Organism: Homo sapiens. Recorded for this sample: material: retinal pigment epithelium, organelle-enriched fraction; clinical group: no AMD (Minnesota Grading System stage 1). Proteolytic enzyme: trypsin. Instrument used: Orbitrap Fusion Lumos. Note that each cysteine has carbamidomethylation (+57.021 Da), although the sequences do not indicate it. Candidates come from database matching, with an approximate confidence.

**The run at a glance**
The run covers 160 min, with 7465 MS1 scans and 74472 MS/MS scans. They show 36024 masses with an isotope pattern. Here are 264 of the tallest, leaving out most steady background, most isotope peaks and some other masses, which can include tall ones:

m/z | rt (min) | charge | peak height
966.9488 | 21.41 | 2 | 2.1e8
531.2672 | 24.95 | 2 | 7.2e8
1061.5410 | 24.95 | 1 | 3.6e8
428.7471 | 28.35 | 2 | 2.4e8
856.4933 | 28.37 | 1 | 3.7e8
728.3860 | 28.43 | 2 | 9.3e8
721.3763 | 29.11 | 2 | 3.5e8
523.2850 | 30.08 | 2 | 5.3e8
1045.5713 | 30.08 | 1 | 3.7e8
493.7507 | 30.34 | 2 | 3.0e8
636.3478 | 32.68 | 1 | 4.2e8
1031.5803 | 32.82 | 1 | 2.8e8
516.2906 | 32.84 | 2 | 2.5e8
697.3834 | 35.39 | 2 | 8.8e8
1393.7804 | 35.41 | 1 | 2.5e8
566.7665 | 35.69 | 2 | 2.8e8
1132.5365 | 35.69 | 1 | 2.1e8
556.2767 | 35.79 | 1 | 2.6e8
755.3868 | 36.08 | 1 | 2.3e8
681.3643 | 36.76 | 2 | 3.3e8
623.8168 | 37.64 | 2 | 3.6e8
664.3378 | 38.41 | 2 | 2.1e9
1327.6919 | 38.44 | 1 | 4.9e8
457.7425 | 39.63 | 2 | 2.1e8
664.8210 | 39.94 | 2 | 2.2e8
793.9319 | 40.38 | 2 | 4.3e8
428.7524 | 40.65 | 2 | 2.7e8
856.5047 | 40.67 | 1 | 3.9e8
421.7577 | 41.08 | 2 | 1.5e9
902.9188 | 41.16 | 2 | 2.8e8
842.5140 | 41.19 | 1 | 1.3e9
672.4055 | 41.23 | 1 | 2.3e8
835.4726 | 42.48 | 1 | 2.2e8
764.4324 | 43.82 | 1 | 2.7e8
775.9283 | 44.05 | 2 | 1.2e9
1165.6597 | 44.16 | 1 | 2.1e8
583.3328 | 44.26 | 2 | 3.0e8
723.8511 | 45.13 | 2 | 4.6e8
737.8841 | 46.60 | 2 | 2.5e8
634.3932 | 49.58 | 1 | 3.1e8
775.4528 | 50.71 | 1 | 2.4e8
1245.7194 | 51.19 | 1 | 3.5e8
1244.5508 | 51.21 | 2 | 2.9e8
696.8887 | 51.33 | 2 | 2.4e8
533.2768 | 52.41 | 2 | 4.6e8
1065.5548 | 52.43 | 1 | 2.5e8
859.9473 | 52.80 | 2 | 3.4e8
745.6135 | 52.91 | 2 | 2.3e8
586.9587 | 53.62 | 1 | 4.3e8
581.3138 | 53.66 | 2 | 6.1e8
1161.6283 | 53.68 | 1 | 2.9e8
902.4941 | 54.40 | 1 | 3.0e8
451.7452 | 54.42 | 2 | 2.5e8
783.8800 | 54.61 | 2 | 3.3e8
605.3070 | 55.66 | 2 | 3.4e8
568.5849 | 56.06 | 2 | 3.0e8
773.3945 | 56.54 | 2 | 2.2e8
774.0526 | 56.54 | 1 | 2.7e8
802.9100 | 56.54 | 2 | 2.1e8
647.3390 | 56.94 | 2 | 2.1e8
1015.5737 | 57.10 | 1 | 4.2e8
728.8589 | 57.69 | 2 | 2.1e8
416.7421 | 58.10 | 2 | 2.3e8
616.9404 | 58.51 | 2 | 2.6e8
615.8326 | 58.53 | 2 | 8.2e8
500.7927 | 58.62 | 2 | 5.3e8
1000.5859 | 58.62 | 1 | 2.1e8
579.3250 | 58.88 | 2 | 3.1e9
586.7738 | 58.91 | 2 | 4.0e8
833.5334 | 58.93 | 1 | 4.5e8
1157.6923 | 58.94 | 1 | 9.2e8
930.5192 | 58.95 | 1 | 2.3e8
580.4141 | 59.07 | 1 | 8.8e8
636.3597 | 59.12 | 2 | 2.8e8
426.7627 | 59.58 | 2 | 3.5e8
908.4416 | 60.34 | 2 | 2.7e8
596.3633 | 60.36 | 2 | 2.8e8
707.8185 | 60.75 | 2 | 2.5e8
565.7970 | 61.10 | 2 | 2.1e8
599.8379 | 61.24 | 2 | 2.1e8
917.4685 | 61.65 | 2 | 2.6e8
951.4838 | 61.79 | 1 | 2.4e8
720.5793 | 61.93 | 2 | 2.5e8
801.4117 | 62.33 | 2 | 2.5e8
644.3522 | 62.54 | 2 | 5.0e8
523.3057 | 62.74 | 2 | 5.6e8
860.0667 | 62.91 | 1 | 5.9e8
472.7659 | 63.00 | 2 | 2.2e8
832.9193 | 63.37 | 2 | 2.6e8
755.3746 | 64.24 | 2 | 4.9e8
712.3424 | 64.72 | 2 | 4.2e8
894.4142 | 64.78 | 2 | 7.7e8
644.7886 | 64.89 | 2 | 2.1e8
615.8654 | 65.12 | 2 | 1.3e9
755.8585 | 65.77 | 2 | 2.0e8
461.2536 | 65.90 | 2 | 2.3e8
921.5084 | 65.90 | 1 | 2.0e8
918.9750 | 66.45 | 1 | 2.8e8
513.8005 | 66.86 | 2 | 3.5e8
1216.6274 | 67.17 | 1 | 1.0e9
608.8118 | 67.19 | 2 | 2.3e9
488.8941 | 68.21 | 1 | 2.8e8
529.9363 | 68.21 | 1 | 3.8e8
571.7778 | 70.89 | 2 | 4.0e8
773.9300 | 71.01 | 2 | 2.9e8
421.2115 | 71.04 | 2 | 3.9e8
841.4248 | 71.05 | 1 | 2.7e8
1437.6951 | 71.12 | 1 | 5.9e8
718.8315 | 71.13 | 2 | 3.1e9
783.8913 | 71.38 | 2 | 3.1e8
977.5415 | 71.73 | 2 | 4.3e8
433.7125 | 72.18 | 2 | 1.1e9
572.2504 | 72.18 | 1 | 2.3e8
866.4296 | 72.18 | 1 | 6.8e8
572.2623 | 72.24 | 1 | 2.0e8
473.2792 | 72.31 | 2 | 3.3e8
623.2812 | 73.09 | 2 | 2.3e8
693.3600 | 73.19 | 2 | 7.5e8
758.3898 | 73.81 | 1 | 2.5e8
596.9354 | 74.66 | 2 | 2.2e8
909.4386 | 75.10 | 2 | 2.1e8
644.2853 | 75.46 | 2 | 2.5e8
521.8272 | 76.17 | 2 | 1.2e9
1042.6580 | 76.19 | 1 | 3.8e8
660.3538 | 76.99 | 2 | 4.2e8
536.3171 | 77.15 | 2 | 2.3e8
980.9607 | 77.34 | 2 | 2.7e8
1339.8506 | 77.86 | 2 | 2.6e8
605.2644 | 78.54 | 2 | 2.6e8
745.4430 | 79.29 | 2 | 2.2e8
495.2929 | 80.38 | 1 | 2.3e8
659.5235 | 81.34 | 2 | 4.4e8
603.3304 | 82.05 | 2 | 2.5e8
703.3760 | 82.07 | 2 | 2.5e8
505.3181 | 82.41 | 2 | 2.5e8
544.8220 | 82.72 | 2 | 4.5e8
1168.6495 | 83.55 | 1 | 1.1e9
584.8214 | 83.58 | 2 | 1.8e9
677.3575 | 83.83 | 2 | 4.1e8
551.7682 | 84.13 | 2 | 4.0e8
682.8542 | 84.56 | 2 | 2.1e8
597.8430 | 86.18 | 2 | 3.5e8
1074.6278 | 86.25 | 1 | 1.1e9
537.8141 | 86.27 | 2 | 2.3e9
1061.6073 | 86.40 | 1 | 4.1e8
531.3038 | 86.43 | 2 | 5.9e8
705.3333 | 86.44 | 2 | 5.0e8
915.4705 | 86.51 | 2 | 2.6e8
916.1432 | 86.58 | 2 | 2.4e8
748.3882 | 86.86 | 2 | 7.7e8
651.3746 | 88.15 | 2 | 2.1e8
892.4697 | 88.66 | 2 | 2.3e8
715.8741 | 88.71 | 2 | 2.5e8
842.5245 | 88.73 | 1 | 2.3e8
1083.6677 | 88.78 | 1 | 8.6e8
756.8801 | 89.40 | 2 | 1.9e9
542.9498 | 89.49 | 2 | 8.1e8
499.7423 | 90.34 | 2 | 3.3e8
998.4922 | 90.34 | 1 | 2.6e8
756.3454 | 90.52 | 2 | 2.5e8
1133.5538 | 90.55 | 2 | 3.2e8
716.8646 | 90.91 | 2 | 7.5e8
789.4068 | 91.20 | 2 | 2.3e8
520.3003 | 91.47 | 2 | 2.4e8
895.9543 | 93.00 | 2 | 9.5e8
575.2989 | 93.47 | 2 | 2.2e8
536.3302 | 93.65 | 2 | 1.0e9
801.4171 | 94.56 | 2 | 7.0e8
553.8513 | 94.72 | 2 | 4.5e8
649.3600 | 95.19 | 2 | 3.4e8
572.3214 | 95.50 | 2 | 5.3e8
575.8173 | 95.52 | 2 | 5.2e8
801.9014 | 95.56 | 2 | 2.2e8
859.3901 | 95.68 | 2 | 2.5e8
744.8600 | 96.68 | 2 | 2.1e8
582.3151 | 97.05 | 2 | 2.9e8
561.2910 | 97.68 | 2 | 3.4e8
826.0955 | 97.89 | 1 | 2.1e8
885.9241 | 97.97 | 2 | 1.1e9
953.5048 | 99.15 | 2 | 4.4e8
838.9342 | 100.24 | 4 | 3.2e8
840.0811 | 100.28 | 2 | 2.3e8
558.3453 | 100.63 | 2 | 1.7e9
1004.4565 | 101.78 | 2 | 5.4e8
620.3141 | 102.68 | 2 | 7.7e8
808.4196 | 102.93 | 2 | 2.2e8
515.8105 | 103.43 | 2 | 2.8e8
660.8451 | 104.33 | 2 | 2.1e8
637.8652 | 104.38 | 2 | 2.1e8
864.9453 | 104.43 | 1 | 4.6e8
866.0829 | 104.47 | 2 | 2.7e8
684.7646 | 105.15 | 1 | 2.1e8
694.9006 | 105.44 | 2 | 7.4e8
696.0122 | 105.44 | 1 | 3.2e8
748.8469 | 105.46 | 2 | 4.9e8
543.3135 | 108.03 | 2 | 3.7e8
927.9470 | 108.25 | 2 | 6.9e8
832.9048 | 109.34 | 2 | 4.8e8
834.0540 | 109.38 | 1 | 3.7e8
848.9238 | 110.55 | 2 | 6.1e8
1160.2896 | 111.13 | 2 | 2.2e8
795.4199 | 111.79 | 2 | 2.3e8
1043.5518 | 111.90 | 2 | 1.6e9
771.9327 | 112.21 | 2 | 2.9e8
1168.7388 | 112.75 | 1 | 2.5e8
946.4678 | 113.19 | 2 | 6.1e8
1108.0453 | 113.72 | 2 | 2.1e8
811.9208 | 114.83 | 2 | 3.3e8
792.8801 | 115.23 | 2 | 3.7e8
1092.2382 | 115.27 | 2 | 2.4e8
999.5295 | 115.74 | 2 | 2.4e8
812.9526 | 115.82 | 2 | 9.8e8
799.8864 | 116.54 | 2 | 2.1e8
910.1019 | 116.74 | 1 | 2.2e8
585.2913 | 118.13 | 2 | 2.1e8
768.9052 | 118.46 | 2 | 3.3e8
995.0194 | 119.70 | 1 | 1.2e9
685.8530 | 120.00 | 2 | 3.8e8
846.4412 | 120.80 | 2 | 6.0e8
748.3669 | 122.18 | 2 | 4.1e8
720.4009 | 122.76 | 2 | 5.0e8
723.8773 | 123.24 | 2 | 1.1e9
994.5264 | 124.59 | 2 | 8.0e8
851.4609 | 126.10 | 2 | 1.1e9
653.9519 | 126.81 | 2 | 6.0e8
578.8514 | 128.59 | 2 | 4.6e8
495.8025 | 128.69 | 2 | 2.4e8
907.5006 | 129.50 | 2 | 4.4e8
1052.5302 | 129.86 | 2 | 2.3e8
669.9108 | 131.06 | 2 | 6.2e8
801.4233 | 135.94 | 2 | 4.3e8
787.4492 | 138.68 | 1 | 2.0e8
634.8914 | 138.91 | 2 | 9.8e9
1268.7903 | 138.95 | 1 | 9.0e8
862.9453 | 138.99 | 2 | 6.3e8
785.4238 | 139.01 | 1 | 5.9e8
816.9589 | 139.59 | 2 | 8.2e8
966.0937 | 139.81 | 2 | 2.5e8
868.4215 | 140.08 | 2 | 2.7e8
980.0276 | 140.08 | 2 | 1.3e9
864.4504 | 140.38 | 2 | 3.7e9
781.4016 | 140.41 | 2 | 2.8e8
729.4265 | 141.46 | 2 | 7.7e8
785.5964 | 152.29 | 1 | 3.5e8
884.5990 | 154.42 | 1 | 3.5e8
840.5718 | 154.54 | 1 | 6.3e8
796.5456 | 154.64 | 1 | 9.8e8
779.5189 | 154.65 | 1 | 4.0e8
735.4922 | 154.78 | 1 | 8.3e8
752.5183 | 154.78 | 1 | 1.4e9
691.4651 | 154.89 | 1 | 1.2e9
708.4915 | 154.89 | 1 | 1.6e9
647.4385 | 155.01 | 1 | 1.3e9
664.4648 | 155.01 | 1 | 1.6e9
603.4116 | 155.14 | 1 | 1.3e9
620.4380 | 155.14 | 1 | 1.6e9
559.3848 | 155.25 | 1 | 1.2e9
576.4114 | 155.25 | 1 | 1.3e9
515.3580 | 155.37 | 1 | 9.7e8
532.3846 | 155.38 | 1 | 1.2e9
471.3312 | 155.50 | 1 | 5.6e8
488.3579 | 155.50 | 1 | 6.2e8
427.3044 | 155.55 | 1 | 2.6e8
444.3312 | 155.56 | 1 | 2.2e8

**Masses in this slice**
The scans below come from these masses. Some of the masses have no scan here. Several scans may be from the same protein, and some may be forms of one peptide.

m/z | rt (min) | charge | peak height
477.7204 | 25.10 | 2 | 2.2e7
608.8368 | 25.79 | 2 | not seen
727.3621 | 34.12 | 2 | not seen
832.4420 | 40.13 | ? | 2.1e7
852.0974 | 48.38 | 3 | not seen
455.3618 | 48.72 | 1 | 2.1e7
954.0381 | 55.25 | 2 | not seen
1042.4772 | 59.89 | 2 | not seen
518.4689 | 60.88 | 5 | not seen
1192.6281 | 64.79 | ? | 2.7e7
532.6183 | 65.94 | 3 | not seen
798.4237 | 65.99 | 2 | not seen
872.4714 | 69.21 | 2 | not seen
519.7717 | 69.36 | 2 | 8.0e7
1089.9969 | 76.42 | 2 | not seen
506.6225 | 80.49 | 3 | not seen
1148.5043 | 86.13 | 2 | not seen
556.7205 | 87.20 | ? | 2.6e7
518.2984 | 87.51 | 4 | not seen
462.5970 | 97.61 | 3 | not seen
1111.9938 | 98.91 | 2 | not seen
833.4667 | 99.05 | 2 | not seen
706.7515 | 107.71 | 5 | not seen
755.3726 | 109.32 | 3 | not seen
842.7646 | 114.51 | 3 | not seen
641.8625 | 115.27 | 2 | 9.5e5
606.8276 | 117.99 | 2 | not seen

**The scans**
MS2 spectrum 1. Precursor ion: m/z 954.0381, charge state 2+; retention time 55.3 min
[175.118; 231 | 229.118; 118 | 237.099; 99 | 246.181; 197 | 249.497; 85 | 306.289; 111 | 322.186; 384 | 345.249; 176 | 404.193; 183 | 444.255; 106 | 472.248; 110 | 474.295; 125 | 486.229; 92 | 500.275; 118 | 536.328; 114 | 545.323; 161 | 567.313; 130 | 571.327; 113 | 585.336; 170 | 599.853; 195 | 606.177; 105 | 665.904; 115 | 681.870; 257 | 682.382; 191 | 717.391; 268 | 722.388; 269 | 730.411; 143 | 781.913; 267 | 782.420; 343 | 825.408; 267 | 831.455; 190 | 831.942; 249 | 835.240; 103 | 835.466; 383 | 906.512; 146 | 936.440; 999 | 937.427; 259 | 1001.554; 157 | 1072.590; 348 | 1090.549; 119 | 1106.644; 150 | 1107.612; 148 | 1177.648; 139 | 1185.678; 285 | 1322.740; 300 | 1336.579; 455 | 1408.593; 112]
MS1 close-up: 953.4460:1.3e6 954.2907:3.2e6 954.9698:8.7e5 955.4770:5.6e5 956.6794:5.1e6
Fragment matches: 246.181 -> y2, 345.249 -> y3, 474.295 -> y4, 545.323 -> y5, 730.411 -> y7, 1001.554 -> y10, 1072.590 -> y11, 1185.678 -> y12, 1322.740 -> y13, 472.248 -> b5, 585.336 -> b6, 722.388 -> b7, 835.466 -> b8, 906.512 -> b9, 1106.644 -> b11, 1177.648 -> b12, 681.870 -> b14^2, 717.391 -> b15^2, 781.913 -> b16^2, 831.455 -> b17^2, 567.313 -> b6-H2O, 444.255 -> a5, 229.118 -> internal-EV, 322.186 -> internal-ALH, 782.420 -> b16^2+i
First choice: KGNTALHIASLAGQAEVVK
Assignment confidence: almost certain, 99%
Protein: Ankyrin-3 (ANK3, Q12955) (or a close relative)

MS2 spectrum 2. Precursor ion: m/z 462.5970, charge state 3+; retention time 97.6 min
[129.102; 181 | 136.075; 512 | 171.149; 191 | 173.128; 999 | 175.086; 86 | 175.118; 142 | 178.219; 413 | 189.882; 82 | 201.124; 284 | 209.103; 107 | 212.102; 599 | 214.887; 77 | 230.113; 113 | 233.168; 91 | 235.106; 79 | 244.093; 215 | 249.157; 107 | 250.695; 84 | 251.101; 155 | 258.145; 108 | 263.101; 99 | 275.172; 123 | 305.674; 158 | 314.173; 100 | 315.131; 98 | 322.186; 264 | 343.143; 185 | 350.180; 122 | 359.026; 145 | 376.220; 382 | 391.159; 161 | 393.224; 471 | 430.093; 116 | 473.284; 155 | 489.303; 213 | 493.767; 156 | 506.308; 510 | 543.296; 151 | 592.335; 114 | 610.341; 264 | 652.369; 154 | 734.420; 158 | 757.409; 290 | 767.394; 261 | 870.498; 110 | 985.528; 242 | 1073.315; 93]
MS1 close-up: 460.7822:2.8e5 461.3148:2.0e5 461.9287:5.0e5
Fragment matches: 275.172 -> y2, 376.220 -> y3, 489.303 -> y4, 652.369 -> y5, 767.394 -> y6, 209.103 -> b2, 322.186 -> b3, 393.224 -> b4, 506.308 -> b5, 734.420 -> b7, 129.102 -> y1-H2O, 258.145 -> y2-NH3, 136.075 -> immonium Y
First choice: AHLALIDYLTQK
Assignment confidence: almost certain, 99%
Protein: Vam6/Vps39-like protein (VPS39, Q96JC1)

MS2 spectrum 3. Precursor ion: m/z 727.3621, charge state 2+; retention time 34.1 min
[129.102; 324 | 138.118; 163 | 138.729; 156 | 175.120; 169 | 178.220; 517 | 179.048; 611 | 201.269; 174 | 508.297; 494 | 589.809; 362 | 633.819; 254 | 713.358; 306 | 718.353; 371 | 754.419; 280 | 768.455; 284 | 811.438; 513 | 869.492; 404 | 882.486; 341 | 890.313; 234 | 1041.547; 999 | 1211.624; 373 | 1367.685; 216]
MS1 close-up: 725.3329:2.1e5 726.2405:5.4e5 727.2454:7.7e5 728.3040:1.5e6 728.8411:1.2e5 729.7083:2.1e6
Fragment matches: 175.120 -> y1, 508.297 -> y4, 768.455 -> y6, 869.492 -> y7, 1041.547 -> y9, 589.809 -> y10^2, 718.353 -> parent-H2O^2
First choice: STSHGDTFLPHVR
Assignment confidence: almost certain, 99%
Protein: FERM domain-containing protein 5 (FRMD5, Q7Z6J6)

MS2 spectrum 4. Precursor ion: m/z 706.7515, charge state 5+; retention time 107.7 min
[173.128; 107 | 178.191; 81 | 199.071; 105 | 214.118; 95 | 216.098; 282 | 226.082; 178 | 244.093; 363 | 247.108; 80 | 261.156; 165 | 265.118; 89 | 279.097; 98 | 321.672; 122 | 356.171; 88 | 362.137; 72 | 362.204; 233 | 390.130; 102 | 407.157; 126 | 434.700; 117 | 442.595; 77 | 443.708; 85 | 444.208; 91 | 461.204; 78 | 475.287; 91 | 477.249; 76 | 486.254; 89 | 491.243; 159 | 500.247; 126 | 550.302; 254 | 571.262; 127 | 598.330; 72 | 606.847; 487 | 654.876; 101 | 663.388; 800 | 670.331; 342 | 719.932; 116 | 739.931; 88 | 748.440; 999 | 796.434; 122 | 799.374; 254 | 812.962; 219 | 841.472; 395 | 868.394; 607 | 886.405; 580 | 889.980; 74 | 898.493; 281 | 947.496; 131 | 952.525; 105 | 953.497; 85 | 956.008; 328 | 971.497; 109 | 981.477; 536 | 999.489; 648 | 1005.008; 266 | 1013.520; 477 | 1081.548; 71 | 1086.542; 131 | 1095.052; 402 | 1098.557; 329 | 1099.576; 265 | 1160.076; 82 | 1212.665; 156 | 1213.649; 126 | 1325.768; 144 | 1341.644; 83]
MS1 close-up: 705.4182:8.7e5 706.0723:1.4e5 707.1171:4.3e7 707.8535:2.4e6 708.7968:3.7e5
Fragment matches: 261.156 -> y2, 362.204 -> y3, 475.287 -> y4, 796.434 -> y7, 952.525 -> y8, 550.302 -> y9^2, 606.847 -> y10^2, 1325.768 -> y11, 663.388 -> y11^2, 442.595 -> y11^3, 719.932 -> y12^2, 748.440 -> y13^2, 812.962 -> y14^2, 841.472 -> y15^2, 898.493 -> y16^2, 956.008 -> y17^2, 1013.520 -> y18^2, 1095.052 -> y19^2, 356.171 -> b3, 571.262 -> b5, 670.331 -> b6, 799.374 -> b7, 886.405 -> b8, 443.708 -> b8^2, 999.489 -> b9, 500.247 -> b9^2, 1098.557 -> b10, 1341.644 -> b12, 598.330 -> y10-NH3^2, 654.876 -> y11-NH3^2, 739.931 -> y13-NH3^2, 889.980 -> y16-NH3^2, 947.496 -> y17-NH3^2, 1005.008 -> y18-NH3^2, 1086.542 -> y19-NH3^2, 868.394 -> b8-H2O, 434.700 -> b8-H2O^2, 981.477 -> b9-H2O, 491.243 -> b9-H2O^2, 971.497 -> a9, 214.118 -> internal-NV, 216.098 -> internal-TN, 226.082 -> internal-NE-H2O, 244.093 -> internal-NE, 279.097 -> internal-YD, 407.157 -> internal-NEY, 444.208 -> internal-TNVE
First choice: FAHTNVESLVNEYDDNGEGIILFRPSHLTNK
Assignment confidence: almost certain, 99%
Protein: Protein disulfide-isomerase A3 (PDIA3, P30101)

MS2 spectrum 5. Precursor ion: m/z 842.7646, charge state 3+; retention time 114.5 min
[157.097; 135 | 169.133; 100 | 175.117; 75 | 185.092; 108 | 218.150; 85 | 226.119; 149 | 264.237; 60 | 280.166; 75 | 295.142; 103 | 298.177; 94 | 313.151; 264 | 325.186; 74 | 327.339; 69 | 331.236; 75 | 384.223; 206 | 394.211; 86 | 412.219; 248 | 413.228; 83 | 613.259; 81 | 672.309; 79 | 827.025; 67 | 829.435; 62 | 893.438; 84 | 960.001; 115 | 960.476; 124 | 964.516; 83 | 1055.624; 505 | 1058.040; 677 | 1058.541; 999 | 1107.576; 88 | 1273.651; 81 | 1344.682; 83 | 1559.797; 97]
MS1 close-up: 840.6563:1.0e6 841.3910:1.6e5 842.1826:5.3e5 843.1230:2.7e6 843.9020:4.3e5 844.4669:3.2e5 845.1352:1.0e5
Fragment matches: 218.150 -> y2, 331.236 -> y3, 829.435 -> y14^2, 1058.040 -> y18^2, 1107.576 -> y19^2, 185.092 -> b2, 313.151 -> b3, 412.219 -> b4, 295.142 -> b3-H2O, 394.211 -> b4-H2O, 157.097 -> a2, 384.223 -> a4, 280.166 -> internal-PVT-H2O, 298.177 -> internal-PVT, 325.186 -> internal-PQV, 1058.541 -> y18^2+i
First choice: SPQVPVTCVDVFRPSNPWELAK
Assignment confidence: highly likely, 90%
Protein: 85/88 kDa calcium-independent phospholipase A2 (PLA2G6, O60733)

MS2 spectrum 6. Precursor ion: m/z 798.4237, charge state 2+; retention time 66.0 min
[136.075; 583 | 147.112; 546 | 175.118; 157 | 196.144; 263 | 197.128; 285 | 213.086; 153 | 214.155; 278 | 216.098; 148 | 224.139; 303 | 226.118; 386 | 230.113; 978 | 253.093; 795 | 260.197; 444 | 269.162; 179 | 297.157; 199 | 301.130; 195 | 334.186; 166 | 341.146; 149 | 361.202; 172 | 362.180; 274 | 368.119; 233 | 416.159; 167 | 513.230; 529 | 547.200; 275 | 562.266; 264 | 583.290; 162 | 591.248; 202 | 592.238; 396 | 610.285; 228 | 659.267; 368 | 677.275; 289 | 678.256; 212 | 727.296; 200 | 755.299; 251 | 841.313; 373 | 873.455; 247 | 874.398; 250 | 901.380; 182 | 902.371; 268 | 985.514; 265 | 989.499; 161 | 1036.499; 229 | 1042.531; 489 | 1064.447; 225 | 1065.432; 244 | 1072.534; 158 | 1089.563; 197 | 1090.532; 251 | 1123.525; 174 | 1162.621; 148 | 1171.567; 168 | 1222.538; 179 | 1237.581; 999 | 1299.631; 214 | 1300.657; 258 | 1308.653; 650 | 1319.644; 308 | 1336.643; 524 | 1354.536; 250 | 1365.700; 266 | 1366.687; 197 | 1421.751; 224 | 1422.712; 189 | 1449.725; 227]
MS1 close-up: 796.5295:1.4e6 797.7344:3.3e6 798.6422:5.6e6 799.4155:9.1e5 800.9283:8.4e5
Fragment matches: 147.112 -> y1, 260.197 -> y2, 562.266 -> b4, 873.455 -> b7, 1036.499 -> b8, 1123.525 -> b9, 1237.581 -> b10, 1336.643 -> b11, 1449.725 -> b12, 610.285 -> b10-H2O^2, 1319.644 -> b11-NH3, 1308.653 -> a11, 136.075 -> immonium Y
First choice: EEFRPTIYSNVIK
Assignment confidence: almost certain, 99%
Protein: Guanine nucleotide-binding protein subunit alpha-13 (GNA13, Q14344)

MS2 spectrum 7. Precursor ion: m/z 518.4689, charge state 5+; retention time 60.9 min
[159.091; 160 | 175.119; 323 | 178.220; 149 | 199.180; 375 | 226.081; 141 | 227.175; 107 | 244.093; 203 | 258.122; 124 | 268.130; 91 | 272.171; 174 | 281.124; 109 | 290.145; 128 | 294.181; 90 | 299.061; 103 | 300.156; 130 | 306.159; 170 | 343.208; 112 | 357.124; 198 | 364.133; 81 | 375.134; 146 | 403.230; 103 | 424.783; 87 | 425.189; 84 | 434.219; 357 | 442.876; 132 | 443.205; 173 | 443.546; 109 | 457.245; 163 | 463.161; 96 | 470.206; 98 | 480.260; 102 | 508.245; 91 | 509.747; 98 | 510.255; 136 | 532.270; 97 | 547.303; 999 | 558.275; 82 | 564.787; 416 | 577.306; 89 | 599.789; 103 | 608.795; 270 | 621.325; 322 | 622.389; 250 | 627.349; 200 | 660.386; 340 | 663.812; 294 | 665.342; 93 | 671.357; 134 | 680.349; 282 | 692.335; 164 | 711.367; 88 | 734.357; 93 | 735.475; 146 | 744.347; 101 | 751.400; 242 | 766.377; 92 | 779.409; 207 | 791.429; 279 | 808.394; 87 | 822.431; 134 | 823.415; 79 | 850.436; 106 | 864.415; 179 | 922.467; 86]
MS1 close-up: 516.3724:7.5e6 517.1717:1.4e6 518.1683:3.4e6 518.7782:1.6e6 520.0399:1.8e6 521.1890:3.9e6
Fragment matches: 175.119 -> y1, 290.145 -> y2, 403.230 -> y3, 532.270 -> y4, 744.347 -> y6, 508.245 -> y8^2, 564.787 -> y9^2, 621.325 -> y10^2, 822.431 -> y14^2, 711.367 -> b7, 808.394 -> b8, 258.122 -> b3-H2O, 558.275 -> b11-H2O^2, 608.795 -> b12-H2O^2, 665.342 -> b13-H2O^2
First choice: FGAHLGQPHSTTIIIRDPDELDR
Assignment confidence: almost certain, 99%
Protein: Integrin beta-4 (ITGB4, P16144)

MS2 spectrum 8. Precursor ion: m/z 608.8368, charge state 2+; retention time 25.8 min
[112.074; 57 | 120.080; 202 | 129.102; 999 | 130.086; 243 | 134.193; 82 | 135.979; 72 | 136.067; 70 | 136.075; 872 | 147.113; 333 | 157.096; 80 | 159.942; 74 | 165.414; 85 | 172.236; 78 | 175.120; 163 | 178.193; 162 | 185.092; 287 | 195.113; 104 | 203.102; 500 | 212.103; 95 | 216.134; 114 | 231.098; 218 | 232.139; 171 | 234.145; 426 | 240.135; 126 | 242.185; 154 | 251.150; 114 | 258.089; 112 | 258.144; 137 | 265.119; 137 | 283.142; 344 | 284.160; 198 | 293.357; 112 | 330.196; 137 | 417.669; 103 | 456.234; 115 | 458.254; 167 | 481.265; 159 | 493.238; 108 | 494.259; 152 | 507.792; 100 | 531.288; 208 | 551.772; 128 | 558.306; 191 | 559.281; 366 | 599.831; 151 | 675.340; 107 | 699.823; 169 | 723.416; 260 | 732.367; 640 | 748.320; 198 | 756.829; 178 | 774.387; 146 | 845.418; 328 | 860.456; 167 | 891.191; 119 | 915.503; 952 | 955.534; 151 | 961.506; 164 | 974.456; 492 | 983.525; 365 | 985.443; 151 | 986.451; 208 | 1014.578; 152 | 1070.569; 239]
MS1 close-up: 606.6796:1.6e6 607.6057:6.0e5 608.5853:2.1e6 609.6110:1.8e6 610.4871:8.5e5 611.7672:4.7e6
Fragment matches: 147.113 -> y1, 234.145 -> y2, 494.259 -> y4, 915.503 -> y8, 458.254 -> y8^2, 1014.578 -> y9, 507.792 -> y9^2, 558.306 -> y10^2, 203.102 -> b2, 723.416 -> b7, 983.525 -> b9, 1070.569 -> b10, 129.102 -> y1-H2O, 130.086 -> y1-NH3, 216.134 -> y2-H2O, 185.092 -> b2-H2O, 284.160 -> b3-H2O, 955.534 -> a9, 599.831 -> parent-H2O^2, 136.075 -> immonium Y
First choice: TTVPRPAPYSK
Assignment confidence: almost certain, 99%
Protein: Rab3 GTPase-activating protein catalytic subunit (RAB3GAP1, Q15042)

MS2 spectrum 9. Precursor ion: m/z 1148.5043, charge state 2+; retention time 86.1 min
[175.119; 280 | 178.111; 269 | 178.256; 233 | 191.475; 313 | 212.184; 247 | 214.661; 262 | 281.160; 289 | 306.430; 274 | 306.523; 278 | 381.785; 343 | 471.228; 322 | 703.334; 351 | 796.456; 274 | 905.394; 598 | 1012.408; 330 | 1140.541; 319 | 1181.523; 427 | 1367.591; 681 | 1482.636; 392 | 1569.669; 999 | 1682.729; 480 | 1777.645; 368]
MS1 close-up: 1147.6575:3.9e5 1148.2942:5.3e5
Fragment matches: 175.119 -> y1, 703.334 -> y6, 905.394 -> y8, 1181.523 -> y10, 1367.591 -> y12, 1482.636 -> y13, 1569.669 -> y14, 1682.729 -> y15, 471.228 -> internal-PEML
First choice: ANAPEMLSDGEYISDVEEGNR
Assignment confidence: highly likely, 90%
Protein: a variant or close relative of Ankyrin-3 (ANK3, Q12955)

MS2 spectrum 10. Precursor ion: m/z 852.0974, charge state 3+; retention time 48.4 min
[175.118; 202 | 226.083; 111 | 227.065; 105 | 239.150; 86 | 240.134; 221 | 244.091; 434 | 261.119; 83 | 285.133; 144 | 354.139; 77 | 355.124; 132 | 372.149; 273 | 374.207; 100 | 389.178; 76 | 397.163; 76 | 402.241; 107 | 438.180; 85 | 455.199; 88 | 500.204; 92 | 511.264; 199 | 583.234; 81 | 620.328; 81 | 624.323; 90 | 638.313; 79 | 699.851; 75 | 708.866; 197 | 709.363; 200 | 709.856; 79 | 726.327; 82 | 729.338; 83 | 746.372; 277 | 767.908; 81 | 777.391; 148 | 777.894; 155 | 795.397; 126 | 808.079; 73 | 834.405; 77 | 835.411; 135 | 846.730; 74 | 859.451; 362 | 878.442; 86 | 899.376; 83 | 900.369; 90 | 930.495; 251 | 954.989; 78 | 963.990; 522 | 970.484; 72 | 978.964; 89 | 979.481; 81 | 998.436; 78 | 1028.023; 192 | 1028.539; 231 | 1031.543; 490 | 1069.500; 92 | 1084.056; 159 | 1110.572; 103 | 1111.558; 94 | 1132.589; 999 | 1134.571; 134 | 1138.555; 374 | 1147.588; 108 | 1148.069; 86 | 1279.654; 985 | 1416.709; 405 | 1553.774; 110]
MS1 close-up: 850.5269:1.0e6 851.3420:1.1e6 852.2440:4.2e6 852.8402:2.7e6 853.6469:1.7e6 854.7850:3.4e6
Fragment matches: 175.118 -> y1, 402.241 -> y3, 746.372 -> y6, 859.451 -> y7, 930.495 -> y8, 1031.543 -> y9, 1132.589 -> y10, 1279.654 -> y11, 1416.709 -> y12, 708.866 -> y12^2, 1553.774 -> y13, 777.391 -> y13^2, 963.990 -> y16^2, 1028.023 -> y17^2, 244.091 -> b2, 372.149 -> b3, 500.204 -> b4, 1138.555 -> b9, 638.313 -> b10^2, 699.851 -> y12-H2O^2, 954.989 -> y16-H2O^2, 1147.588 -> y19-NH3^2, 226.083 -> b2-H2O, 227.065 -> b2-NH3, 354.139 -> b3-H2O, 355.124 -> b3-NH3, 285.133 -> internal-HF, 374.207 -> internal-PLY, 511.264 -> internal-PLYH, 709.363 -> y12^2+i, 777.894 -> y13^2+i
First choice: DQQQKPLYHHFTTAINTENIR
Assignment confidence: almost certain, 99%
Protein: Guanine nucleotide-binding protein subunit alpha-13 (GNA13, Q14344)

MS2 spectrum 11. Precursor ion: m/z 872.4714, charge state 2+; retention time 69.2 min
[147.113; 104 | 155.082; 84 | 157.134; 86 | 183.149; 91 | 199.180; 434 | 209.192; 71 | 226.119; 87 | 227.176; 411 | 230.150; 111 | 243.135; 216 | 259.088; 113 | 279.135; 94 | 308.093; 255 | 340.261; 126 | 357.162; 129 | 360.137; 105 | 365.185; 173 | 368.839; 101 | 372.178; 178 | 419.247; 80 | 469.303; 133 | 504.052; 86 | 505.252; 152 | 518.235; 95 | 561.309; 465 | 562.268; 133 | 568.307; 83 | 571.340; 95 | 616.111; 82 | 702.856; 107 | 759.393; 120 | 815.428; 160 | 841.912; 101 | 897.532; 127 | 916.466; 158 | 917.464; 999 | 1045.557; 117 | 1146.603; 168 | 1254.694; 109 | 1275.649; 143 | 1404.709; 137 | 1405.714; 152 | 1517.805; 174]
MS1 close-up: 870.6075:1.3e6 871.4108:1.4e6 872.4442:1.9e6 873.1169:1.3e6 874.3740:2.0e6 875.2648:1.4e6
Fragment matches: 147.113 -> y1, 365.185 -> y3, 561.309 -> y5, 917.464 -> y8, 1045.557 -> y9, 1146.603 -> y10, 1275.649 -> y11, 1404.709 -> y12, 702.856 -> y12^2, 759.393 -> y13^2, 227.176 -> b2, 340.261 -> b3, 469.303 -> b4, 199.180 -> a2, 230.150 -> internal-TK, 243.135 -> internal-IE, 357.162 -> internal-PCV, 372.178 -> internal-IEE, 1405.714 -> y12+i
First choice: LIIEETKPCVPVSMK
Assignment confidence: almost certain, 99%
Protein: Ankyrin-3 (ANK3, Q12955)

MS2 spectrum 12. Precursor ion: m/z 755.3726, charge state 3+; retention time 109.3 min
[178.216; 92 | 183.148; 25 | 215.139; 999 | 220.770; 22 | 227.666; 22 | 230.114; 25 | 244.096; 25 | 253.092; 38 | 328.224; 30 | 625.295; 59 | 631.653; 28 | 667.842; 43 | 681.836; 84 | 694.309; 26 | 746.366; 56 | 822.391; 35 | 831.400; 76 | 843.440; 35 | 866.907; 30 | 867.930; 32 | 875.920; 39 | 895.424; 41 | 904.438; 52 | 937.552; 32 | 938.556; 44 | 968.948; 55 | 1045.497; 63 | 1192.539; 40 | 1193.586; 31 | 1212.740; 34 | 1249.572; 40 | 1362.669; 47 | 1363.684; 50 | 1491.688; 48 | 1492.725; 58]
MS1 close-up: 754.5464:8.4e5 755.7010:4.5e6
Fragment matches: 215.139 -> y2, 328.224 -> y3, 843.440 -> b7, 1045.497 -> b9, 1249.572 -> b11, 625.295 -> b11^2, 1362.669 -> b12, 681.836 -> b12^2, 1491.688 -> b13, 746.366 -> b13^2, 875.920 -> b16^2, 904.438 -> b17^2, 968.948 -> b18^2, 831.400 -> b15-H2O^2, 866.907 -> b16-H2O^2, 895.424 -> b17-H2O^2, 230.114 -> internal-TAG, 1363.684 -> b12+i
First choice: KTFSHELSDFGLESTAGEIPV
Assignment confidence: highly likely, 90%
Protein: Protein disulfide-isomerase A3 (PDIA3, P30101)

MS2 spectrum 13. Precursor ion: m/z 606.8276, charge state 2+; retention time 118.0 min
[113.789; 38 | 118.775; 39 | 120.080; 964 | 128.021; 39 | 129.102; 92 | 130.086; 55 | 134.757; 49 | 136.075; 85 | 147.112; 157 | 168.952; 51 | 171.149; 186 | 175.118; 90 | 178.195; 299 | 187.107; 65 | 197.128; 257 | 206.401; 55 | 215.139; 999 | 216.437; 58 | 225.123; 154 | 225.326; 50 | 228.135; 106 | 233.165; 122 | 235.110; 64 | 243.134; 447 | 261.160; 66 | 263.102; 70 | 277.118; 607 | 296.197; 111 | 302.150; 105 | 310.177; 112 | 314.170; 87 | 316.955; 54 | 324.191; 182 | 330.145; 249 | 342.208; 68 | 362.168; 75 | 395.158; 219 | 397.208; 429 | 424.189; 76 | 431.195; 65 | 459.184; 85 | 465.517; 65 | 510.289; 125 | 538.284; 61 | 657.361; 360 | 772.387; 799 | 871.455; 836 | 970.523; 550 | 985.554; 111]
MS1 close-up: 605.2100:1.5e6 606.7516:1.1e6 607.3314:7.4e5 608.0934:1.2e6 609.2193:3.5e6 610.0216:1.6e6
Fragment matches: 147.112 -> y1, 310.177 -> y2, 397.208 -> y3, 510.289 -> y4, 657.361 -> y5, 772.387 -> y6, 871.455 -> y7, 970.523 -> y8, 243.134 -> b2, 129.102 -> y1-H2O, 130.086 -> y1-NH3, 225.123 -> b2-H2O, 324.191 -> b3-H2O, 538.284 -> b5-H2O, 215.139 -> a2, 233.165 -> internal-FL-CO, 235.110 -> internal-DF-CO, 261.160 -> internal-FL, 263.102 -> internal-DF, 314.170 -> internal-VVD, 120.080 -> immonium F, 136.075 -> immonium Y
First choice: ELVVDFLSYK
Assignment confidence: almost certain, 99%
Protein: Bcl-2-like protein 1 (BCL2L1, Q07817)

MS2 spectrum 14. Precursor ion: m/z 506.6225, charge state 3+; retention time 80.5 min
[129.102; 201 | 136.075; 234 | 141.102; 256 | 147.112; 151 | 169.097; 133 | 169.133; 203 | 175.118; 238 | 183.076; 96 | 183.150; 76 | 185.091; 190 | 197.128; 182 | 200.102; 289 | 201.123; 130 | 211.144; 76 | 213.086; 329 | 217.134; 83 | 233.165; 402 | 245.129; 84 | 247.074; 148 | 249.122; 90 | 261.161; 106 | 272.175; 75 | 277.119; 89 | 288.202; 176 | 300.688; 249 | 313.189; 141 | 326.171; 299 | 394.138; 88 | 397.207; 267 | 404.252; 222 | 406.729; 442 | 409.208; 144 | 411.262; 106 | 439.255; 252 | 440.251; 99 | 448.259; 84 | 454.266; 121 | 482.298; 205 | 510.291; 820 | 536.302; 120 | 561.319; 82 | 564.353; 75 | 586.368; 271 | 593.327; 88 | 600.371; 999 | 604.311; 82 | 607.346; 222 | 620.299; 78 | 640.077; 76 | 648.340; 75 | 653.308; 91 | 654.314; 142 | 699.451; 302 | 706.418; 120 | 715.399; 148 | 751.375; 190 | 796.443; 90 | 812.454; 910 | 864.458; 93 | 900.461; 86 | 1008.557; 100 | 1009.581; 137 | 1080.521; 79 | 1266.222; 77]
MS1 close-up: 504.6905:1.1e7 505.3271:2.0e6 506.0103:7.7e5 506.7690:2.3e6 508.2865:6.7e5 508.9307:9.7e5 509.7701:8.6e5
Fragment matches: 147.112 -> y1, 404.252 -> y3, 600.371 -> y5, 300.688 -> y5^2, 715.399 -> y6, 812.454 -> y7, 406.729 -> y7^2, 1008.557 -> y9, 169.097 -> b2, 397.207 -> b4, 510.291 -> b5, 607.346 -> b6, 706.418 -> b7, 129.102 -> y1-H2O, 141.102 -> a2, 482.298 -> a5, 169.133 -> internal-PV-CO, 183.150 -> internal-PL-CO, 185.091 -> internal-PD-CO, 197.128 -> internal-PV, 211.144 -> internal-PL, 213.086 -> internal-PD, 326.171 -> internal-PLD, 409.208 -> internal-PVPD, 439.255 -> internal-PLDI, 440.251 -> internal-DPVK, 454.266 -> internal-PVKE
First choice: APLDIPVPDPVKEK
Assignment confidence: almost certain, 99%
Protein: Proteasome activator complex subunit 1 (PSME1, Q06323)

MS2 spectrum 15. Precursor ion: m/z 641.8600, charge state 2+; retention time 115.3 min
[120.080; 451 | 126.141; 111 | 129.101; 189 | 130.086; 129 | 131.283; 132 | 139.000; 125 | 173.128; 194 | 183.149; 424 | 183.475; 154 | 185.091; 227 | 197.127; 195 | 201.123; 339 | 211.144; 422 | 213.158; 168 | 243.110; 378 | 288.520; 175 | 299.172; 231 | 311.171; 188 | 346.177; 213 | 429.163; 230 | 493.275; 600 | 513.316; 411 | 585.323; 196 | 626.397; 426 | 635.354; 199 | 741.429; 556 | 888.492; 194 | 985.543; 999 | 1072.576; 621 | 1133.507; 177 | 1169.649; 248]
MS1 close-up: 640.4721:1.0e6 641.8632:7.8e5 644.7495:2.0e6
Fragment matches: 513.316 -> y4, 626.397 -> y5, 741.429 -> y6, 888.492 -> y7, 985.543 -> y8, 493.275 -> y8^2, 1072.576 -> y9, 1169.649 -> y10, 585.323 -> y10^2, 211.144 -> b2, 183.149 -> a2, 185.091 -> internal-PS, 120.080 -> immonium F
First choice: LPSPFDIPQIR
Assignment confidence: almost certain, 99%
Protein: Meiotic recombination protein REC8 homolog (REC8, O95072)

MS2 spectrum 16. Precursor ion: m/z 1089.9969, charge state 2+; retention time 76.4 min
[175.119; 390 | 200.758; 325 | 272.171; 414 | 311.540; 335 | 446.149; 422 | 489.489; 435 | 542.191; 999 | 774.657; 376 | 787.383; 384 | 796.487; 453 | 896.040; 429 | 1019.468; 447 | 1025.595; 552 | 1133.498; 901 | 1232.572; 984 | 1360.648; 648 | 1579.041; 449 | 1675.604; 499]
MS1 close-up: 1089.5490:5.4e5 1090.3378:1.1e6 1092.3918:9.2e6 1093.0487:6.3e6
Fragment matches: 175.119 -> y1, 272.171 -> y2, 1019.468 -> y9, 1133.498 -> y10, 1232.572 -> y11, 1360.648 -> y12, 542.191 -> b5-NH3
First choice: QSNNDLFQVNSTSDDEIPR
Assignment confidence: highly likely, 90%
Protein: BTB/POZ domain-containing protein 8 (BTBD8, Q5XKL5)

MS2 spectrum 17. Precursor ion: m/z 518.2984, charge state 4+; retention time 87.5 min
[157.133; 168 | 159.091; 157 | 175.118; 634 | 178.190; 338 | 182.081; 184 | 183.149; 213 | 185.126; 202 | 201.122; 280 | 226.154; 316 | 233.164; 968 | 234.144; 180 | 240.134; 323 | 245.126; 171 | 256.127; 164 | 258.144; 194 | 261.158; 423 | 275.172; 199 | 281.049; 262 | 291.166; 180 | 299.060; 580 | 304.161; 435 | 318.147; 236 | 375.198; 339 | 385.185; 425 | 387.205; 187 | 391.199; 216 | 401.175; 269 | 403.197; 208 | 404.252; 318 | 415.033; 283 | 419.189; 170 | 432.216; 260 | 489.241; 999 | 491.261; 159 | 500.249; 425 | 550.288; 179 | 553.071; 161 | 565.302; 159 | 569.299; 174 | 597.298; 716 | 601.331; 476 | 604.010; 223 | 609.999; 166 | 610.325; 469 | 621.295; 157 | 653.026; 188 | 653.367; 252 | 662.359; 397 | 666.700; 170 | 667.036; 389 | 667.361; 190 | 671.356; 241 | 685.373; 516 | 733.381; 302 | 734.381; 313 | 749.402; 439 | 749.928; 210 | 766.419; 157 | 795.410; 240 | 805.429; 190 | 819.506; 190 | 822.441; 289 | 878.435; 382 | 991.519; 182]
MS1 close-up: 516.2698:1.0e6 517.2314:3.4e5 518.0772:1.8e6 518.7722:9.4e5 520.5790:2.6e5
Fragment matches: 175.118 -> y1, 565.302 -> y4, 662.359 -> y5, 749.402 -> y6, 375.198 -> y6^2, 878.435 -> y7, 991.519 -> y8, 601.331 -> y10^2, 685.373 -> y12^2, 604.010 -> y16^3, 653.026 -> y17^3, 261.158 -> b2, 233.164 -> a2
First choice: IFLAQKPAPLLESPFKDR
Assignment confidence: almost certain, 99%
Protein: AP-3 complex subunit beta-1 (AP3B1, O00203)

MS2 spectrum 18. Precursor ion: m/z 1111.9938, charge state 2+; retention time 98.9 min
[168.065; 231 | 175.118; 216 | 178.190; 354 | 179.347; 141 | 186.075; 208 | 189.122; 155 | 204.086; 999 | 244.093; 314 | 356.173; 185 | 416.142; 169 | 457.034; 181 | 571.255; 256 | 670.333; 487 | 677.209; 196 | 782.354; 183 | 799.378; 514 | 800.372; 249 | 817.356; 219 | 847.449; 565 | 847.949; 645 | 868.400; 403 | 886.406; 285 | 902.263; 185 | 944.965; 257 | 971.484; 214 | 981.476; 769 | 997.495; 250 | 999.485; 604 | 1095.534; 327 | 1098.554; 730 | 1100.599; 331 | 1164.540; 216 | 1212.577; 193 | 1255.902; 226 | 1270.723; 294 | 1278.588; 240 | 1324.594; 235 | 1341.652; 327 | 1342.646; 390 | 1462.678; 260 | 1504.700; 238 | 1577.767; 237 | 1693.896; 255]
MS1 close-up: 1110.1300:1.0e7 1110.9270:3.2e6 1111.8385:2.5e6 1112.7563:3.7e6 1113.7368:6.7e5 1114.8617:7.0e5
Compared with scan 4, this peptide measures about 1306.75 Da lighter. The peaks in common include that scan's b3, b5, b6, b7, b8, b9, b10 and b12.
Fragment matches: 189.122 -> y2, 356.173 -> b3, 571.255 -> b5, 670.333 -> b6, 799.378 -> b7, 886.406 -> b8, 999.485 -> b9, 1098.554 -> b10, 1212.577 -> b11, 1341.652 -> b12, 1504.700 -> b13, 782.354 -> b7-NH3, 868.400 -> b8-H2O, 981.476 -> b9-H2O, 1324.594 -> b12-NH3, 244.093 -> internal-GEG, 416.142 -> internal-DNGE, 1342.646 -> b12+i
First choice: FAHTNVESLVNEYDDNGEGI
Assignment confidence: almost certain, 99%
Protein: Protein disulfide-isomerase A3 (PDIA3, P30101)

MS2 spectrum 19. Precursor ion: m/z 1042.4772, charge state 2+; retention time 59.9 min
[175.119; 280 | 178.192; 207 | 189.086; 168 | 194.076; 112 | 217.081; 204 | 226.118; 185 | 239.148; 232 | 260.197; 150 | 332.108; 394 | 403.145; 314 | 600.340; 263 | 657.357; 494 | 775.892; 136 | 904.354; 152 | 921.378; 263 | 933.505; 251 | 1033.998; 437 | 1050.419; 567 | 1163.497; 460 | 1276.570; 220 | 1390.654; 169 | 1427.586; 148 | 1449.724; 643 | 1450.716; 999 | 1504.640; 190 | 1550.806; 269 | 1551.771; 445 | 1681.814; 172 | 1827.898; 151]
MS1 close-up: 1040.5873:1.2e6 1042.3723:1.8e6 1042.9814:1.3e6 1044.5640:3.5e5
Fragment matches: 260.197 -> y2, 600.340 -> y5, 657.357 -> y6, 933.505 -> y8, 1449.724 -> y13, 775.892 -> y14^2, 1681.814 -> y15, 217.081 -> b2, 332.108 -> b3, 403.145 -> b4, 1427.586 -> b13, 189.086 -> a2, 226.118 -> internal-PQ, 1450.716 -> y13+i
First choice: SEDAMTGDTDKYLGPQDLK
Assignment confidence: almost certain, 99%
Protein: a variant or close relative of Ankyrin-3 (ANK3, Q12955)

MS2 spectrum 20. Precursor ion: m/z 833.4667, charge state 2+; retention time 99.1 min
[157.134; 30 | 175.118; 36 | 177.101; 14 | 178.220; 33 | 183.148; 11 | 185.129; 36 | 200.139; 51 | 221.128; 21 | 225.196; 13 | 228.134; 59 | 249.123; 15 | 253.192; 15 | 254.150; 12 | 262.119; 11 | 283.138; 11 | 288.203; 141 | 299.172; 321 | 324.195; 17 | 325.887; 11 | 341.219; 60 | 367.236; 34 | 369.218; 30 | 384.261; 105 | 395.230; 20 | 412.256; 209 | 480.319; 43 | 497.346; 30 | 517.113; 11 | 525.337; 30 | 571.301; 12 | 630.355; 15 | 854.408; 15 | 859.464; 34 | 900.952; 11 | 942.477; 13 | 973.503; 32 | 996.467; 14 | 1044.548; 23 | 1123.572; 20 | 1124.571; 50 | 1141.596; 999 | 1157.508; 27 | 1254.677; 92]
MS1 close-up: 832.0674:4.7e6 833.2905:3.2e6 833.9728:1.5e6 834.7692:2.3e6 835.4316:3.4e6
Fragment matches: 175.118 -> y1, 288.203 -> y2, 630.355 -> y5, 859.464 -> y7, 973.503 -> y8, 1044.548 -> y9, 1141.596 -> y10, 571.301 -> y10^2, 1254.677 -> y11, 185.129 -> b2, 299.172 -> b3, 412.256 -> b4, 525.337 -> b5, 1123.572 -> y10-H2O, 1124.571 -> y10-NH3, 395.230 -> b4-NH3, 157.134 -> a2, 384.261 -> a4, 497.346 -> a5, 200.139 -> internal-LN-CO, 228.134 -> internal-LN, 283.138 -> internal-PAN, 341.219 -> internal-LNL
First choice: ALNLLPANTQINDIR
Assignment confidence: almost certain, 99%
Protein: Vam6/Vps39-like protein (VPS39, Q96JC1)

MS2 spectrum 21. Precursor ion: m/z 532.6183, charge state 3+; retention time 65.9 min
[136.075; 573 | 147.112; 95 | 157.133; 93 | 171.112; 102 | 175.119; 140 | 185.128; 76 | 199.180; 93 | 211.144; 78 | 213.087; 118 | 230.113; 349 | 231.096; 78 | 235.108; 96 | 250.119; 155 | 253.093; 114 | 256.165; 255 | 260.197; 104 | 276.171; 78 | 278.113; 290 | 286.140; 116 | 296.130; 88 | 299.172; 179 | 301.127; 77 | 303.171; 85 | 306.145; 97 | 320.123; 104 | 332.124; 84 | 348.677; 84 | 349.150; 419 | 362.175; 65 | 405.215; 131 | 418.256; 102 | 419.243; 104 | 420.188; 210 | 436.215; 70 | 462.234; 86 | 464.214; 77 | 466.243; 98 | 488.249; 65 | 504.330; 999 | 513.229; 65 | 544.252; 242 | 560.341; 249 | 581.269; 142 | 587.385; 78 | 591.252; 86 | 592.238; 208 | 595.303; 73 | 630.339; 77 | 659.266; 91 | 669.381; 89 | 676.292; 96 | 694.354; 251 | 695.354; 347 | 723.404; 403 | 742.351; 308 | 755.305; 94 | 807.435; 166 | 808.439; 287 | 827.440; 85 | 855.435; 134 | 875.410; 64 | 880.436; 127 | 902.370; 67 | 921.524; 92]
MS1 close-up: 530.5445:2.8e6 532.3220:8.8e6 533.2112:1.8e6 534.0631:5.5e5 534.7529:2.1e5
Fragment matches: 147.112 -> y1, 260.197 -> y2, 560.341 -> y5, 723.404 -> y6, 669.381 -> y11^2, 544.252 -> b4-H2O, 742.351 -> b6-H2O, 855.435 -> b7-H2O, 231.096 -> a2, 464.214 -> internal-YSNV, 136.075 -> immonium Y
First choice: EEFRPTIYSNVIK
Assignment confidence: highly likely, 90%
Protein: Guanine nucleotide-binding protein subunit alpha-13 (GNA13, Q14344)
Likely co-fragmented peptide: AALLLDQYR, charge 2, m/z 531.80; its peaks: 175.119 -> y1, 256.165 -> b3, 466.243 -> y3, 581.269 -> y4, 694.354 -> y5, 807.435 -> y6

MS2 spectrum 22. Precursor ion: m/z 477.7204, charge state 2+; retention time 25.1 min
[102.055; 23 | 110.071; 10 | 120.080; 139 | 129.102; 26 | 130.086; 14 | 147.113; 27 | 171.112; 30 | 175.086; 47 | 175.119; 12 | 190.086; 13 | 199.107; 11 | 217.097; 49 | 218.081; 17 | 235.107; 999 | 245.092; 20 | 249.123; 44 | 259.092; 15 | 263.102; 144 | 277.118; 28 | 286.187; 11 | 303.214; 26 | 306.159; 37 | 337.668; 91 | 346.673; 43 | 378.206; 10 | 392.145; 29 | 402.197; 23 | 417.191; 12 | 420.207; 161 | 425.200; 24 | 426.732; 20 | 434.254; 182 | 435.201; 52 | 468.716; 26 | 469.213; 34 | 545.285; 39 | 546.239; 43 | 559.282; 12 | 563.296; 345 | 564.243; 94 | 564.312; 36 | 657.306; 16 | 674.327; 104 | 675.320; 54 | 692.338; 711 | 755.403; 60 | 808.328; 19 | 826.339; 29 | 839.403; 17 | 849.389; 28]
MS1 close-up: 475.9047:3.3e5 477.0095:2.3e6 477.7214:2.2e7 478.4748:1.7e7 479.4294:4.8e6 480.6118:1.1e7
Fragment matches: 147.113 -> y1, 303.214 -> y2, 434.254 -> y3, 563.296 -> y4, 692.338 -> y5, 346.673 -> y5^2, 839.403 -> y6, 420.207 -> y6^2, 263.102 -> b2, 392.145 -> b3, 808.328 -> b6, 129.102 -> y1-H2O, 130.086 -> y1-NH3, 286.187 -> y2-NH3, 545.285 -> y4-H2O, 674.327 -> y5-H2O, 337.668 -> y5-H2O^2, 245.092 -> b2-H2O, 235.107 -> a2, 468.716 -> parent-H2O^2, 249.123 -> internal-FE-CO, 259.092 -> internal-EE, 277.118 -> internal-FE, 417.191 -> internal-EMR, 102.055 -> immonium E, 120.080 -> immonium F
First choice: DFEEMRK
Assignment confidence: almost certain, 99%
Protein: Cytochrome c oxidase subunit 6C (COX6C, P09669)

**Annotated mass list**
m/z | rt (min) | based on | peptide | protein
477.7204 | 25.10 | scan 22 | DFEEMRK | COX6C
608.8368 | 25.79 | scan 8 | TTVPRPAPYSK | RAB3GAP1
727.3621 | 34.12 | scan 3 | STSHGDTFLPHVR | FRMD5
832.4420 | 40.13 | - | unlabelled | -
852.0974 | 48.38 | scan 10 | DQQQKPLYHHFTTAINTENIR | GNA13
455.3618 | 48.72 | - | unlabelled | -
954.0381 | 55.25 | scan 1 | KGNTALHIASLAGQAEVVK | ANK3 (or a close relative)
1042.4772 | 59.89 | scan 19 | SEDAMTGDTDKYLGPQDLK | a variant or close relative of ANK3
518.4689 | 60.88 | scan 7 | FGAHLGQPHSTTIIIRDPDELDR | ITGB4
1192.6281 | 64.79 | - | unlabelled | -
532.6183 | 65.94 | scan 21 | EEFRPTIYSNVIK | GNA13
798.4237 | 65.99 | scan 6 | EEFRPTIYSNVIK | GNA13
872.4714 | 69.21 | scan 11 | LIIEETKPCVPVSMK | ANK3
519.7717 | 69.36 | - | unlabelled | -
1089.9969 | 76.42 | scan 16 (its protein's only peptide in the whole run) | QSNNDLFQVNSTSDDEIPR | BTBD8 (rests on one peptide)
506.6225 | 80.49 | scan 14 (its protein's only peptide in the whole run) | APLDIPVPDPVKEK | PSME1 (rests on one peptide)
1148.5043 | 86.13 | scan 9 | ANAPEMLSDGEYISDVEEGNR | a variant or close relative of ANK3
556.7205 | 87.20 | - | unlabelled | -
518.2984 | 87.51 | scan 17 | IFLAQKPAPLLESPFKDR | AP3B1
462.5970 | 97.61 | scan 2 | AHLALIDYLTQK | VPS39
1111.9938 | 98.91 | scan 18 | FAHTNVESLVNEYDDNGEGI | PDIA3
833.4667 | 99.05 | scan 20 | ALNLLPANTQINDIR | VPS39
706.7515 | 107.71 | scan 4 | FAHTNVESLVNEYDDNGEGIILFRPSHLTNK | PDIA3
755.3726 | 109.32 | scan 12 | KTFSHELSDFGLESTAGEIPV | PDIA3
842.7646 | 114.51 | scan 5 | SPQVPVTCVDVFRPSNPWELAK | PLA2G6
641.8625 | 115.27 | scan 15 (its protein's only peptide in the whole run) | LPSPFDIPQIR | REC8 (rests on one peptide)
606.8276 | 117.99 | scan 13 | ELVVDFLSYK | BCL2L1

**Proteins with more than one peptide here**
- Scans 1, 9, 11 and 19: 4 peptides of Ankyrin-3 (ANK3, Q12955) or of its close relatives.
- Scans 2 and 20: 2 peptides of Vam6/Vps39-like protein (VPS39, Q96JC1). These scans cover residues 412-423 and 787-801 of its 886 residues.
- Scans 4, 12 and 18: 3 peptides of Protein disulfide-isomerase A3 (PDIA3, P30101). These scans cover residues 184-214 and 305-325 of its 505 residues.
- Scans 6, 10 and 21: 2 peptides of Guanine nucleotide-binding protein subunit alpha-13 (GNA13, Q14344). These scans cover residues 82-94 and 336-356 of its 377 residues.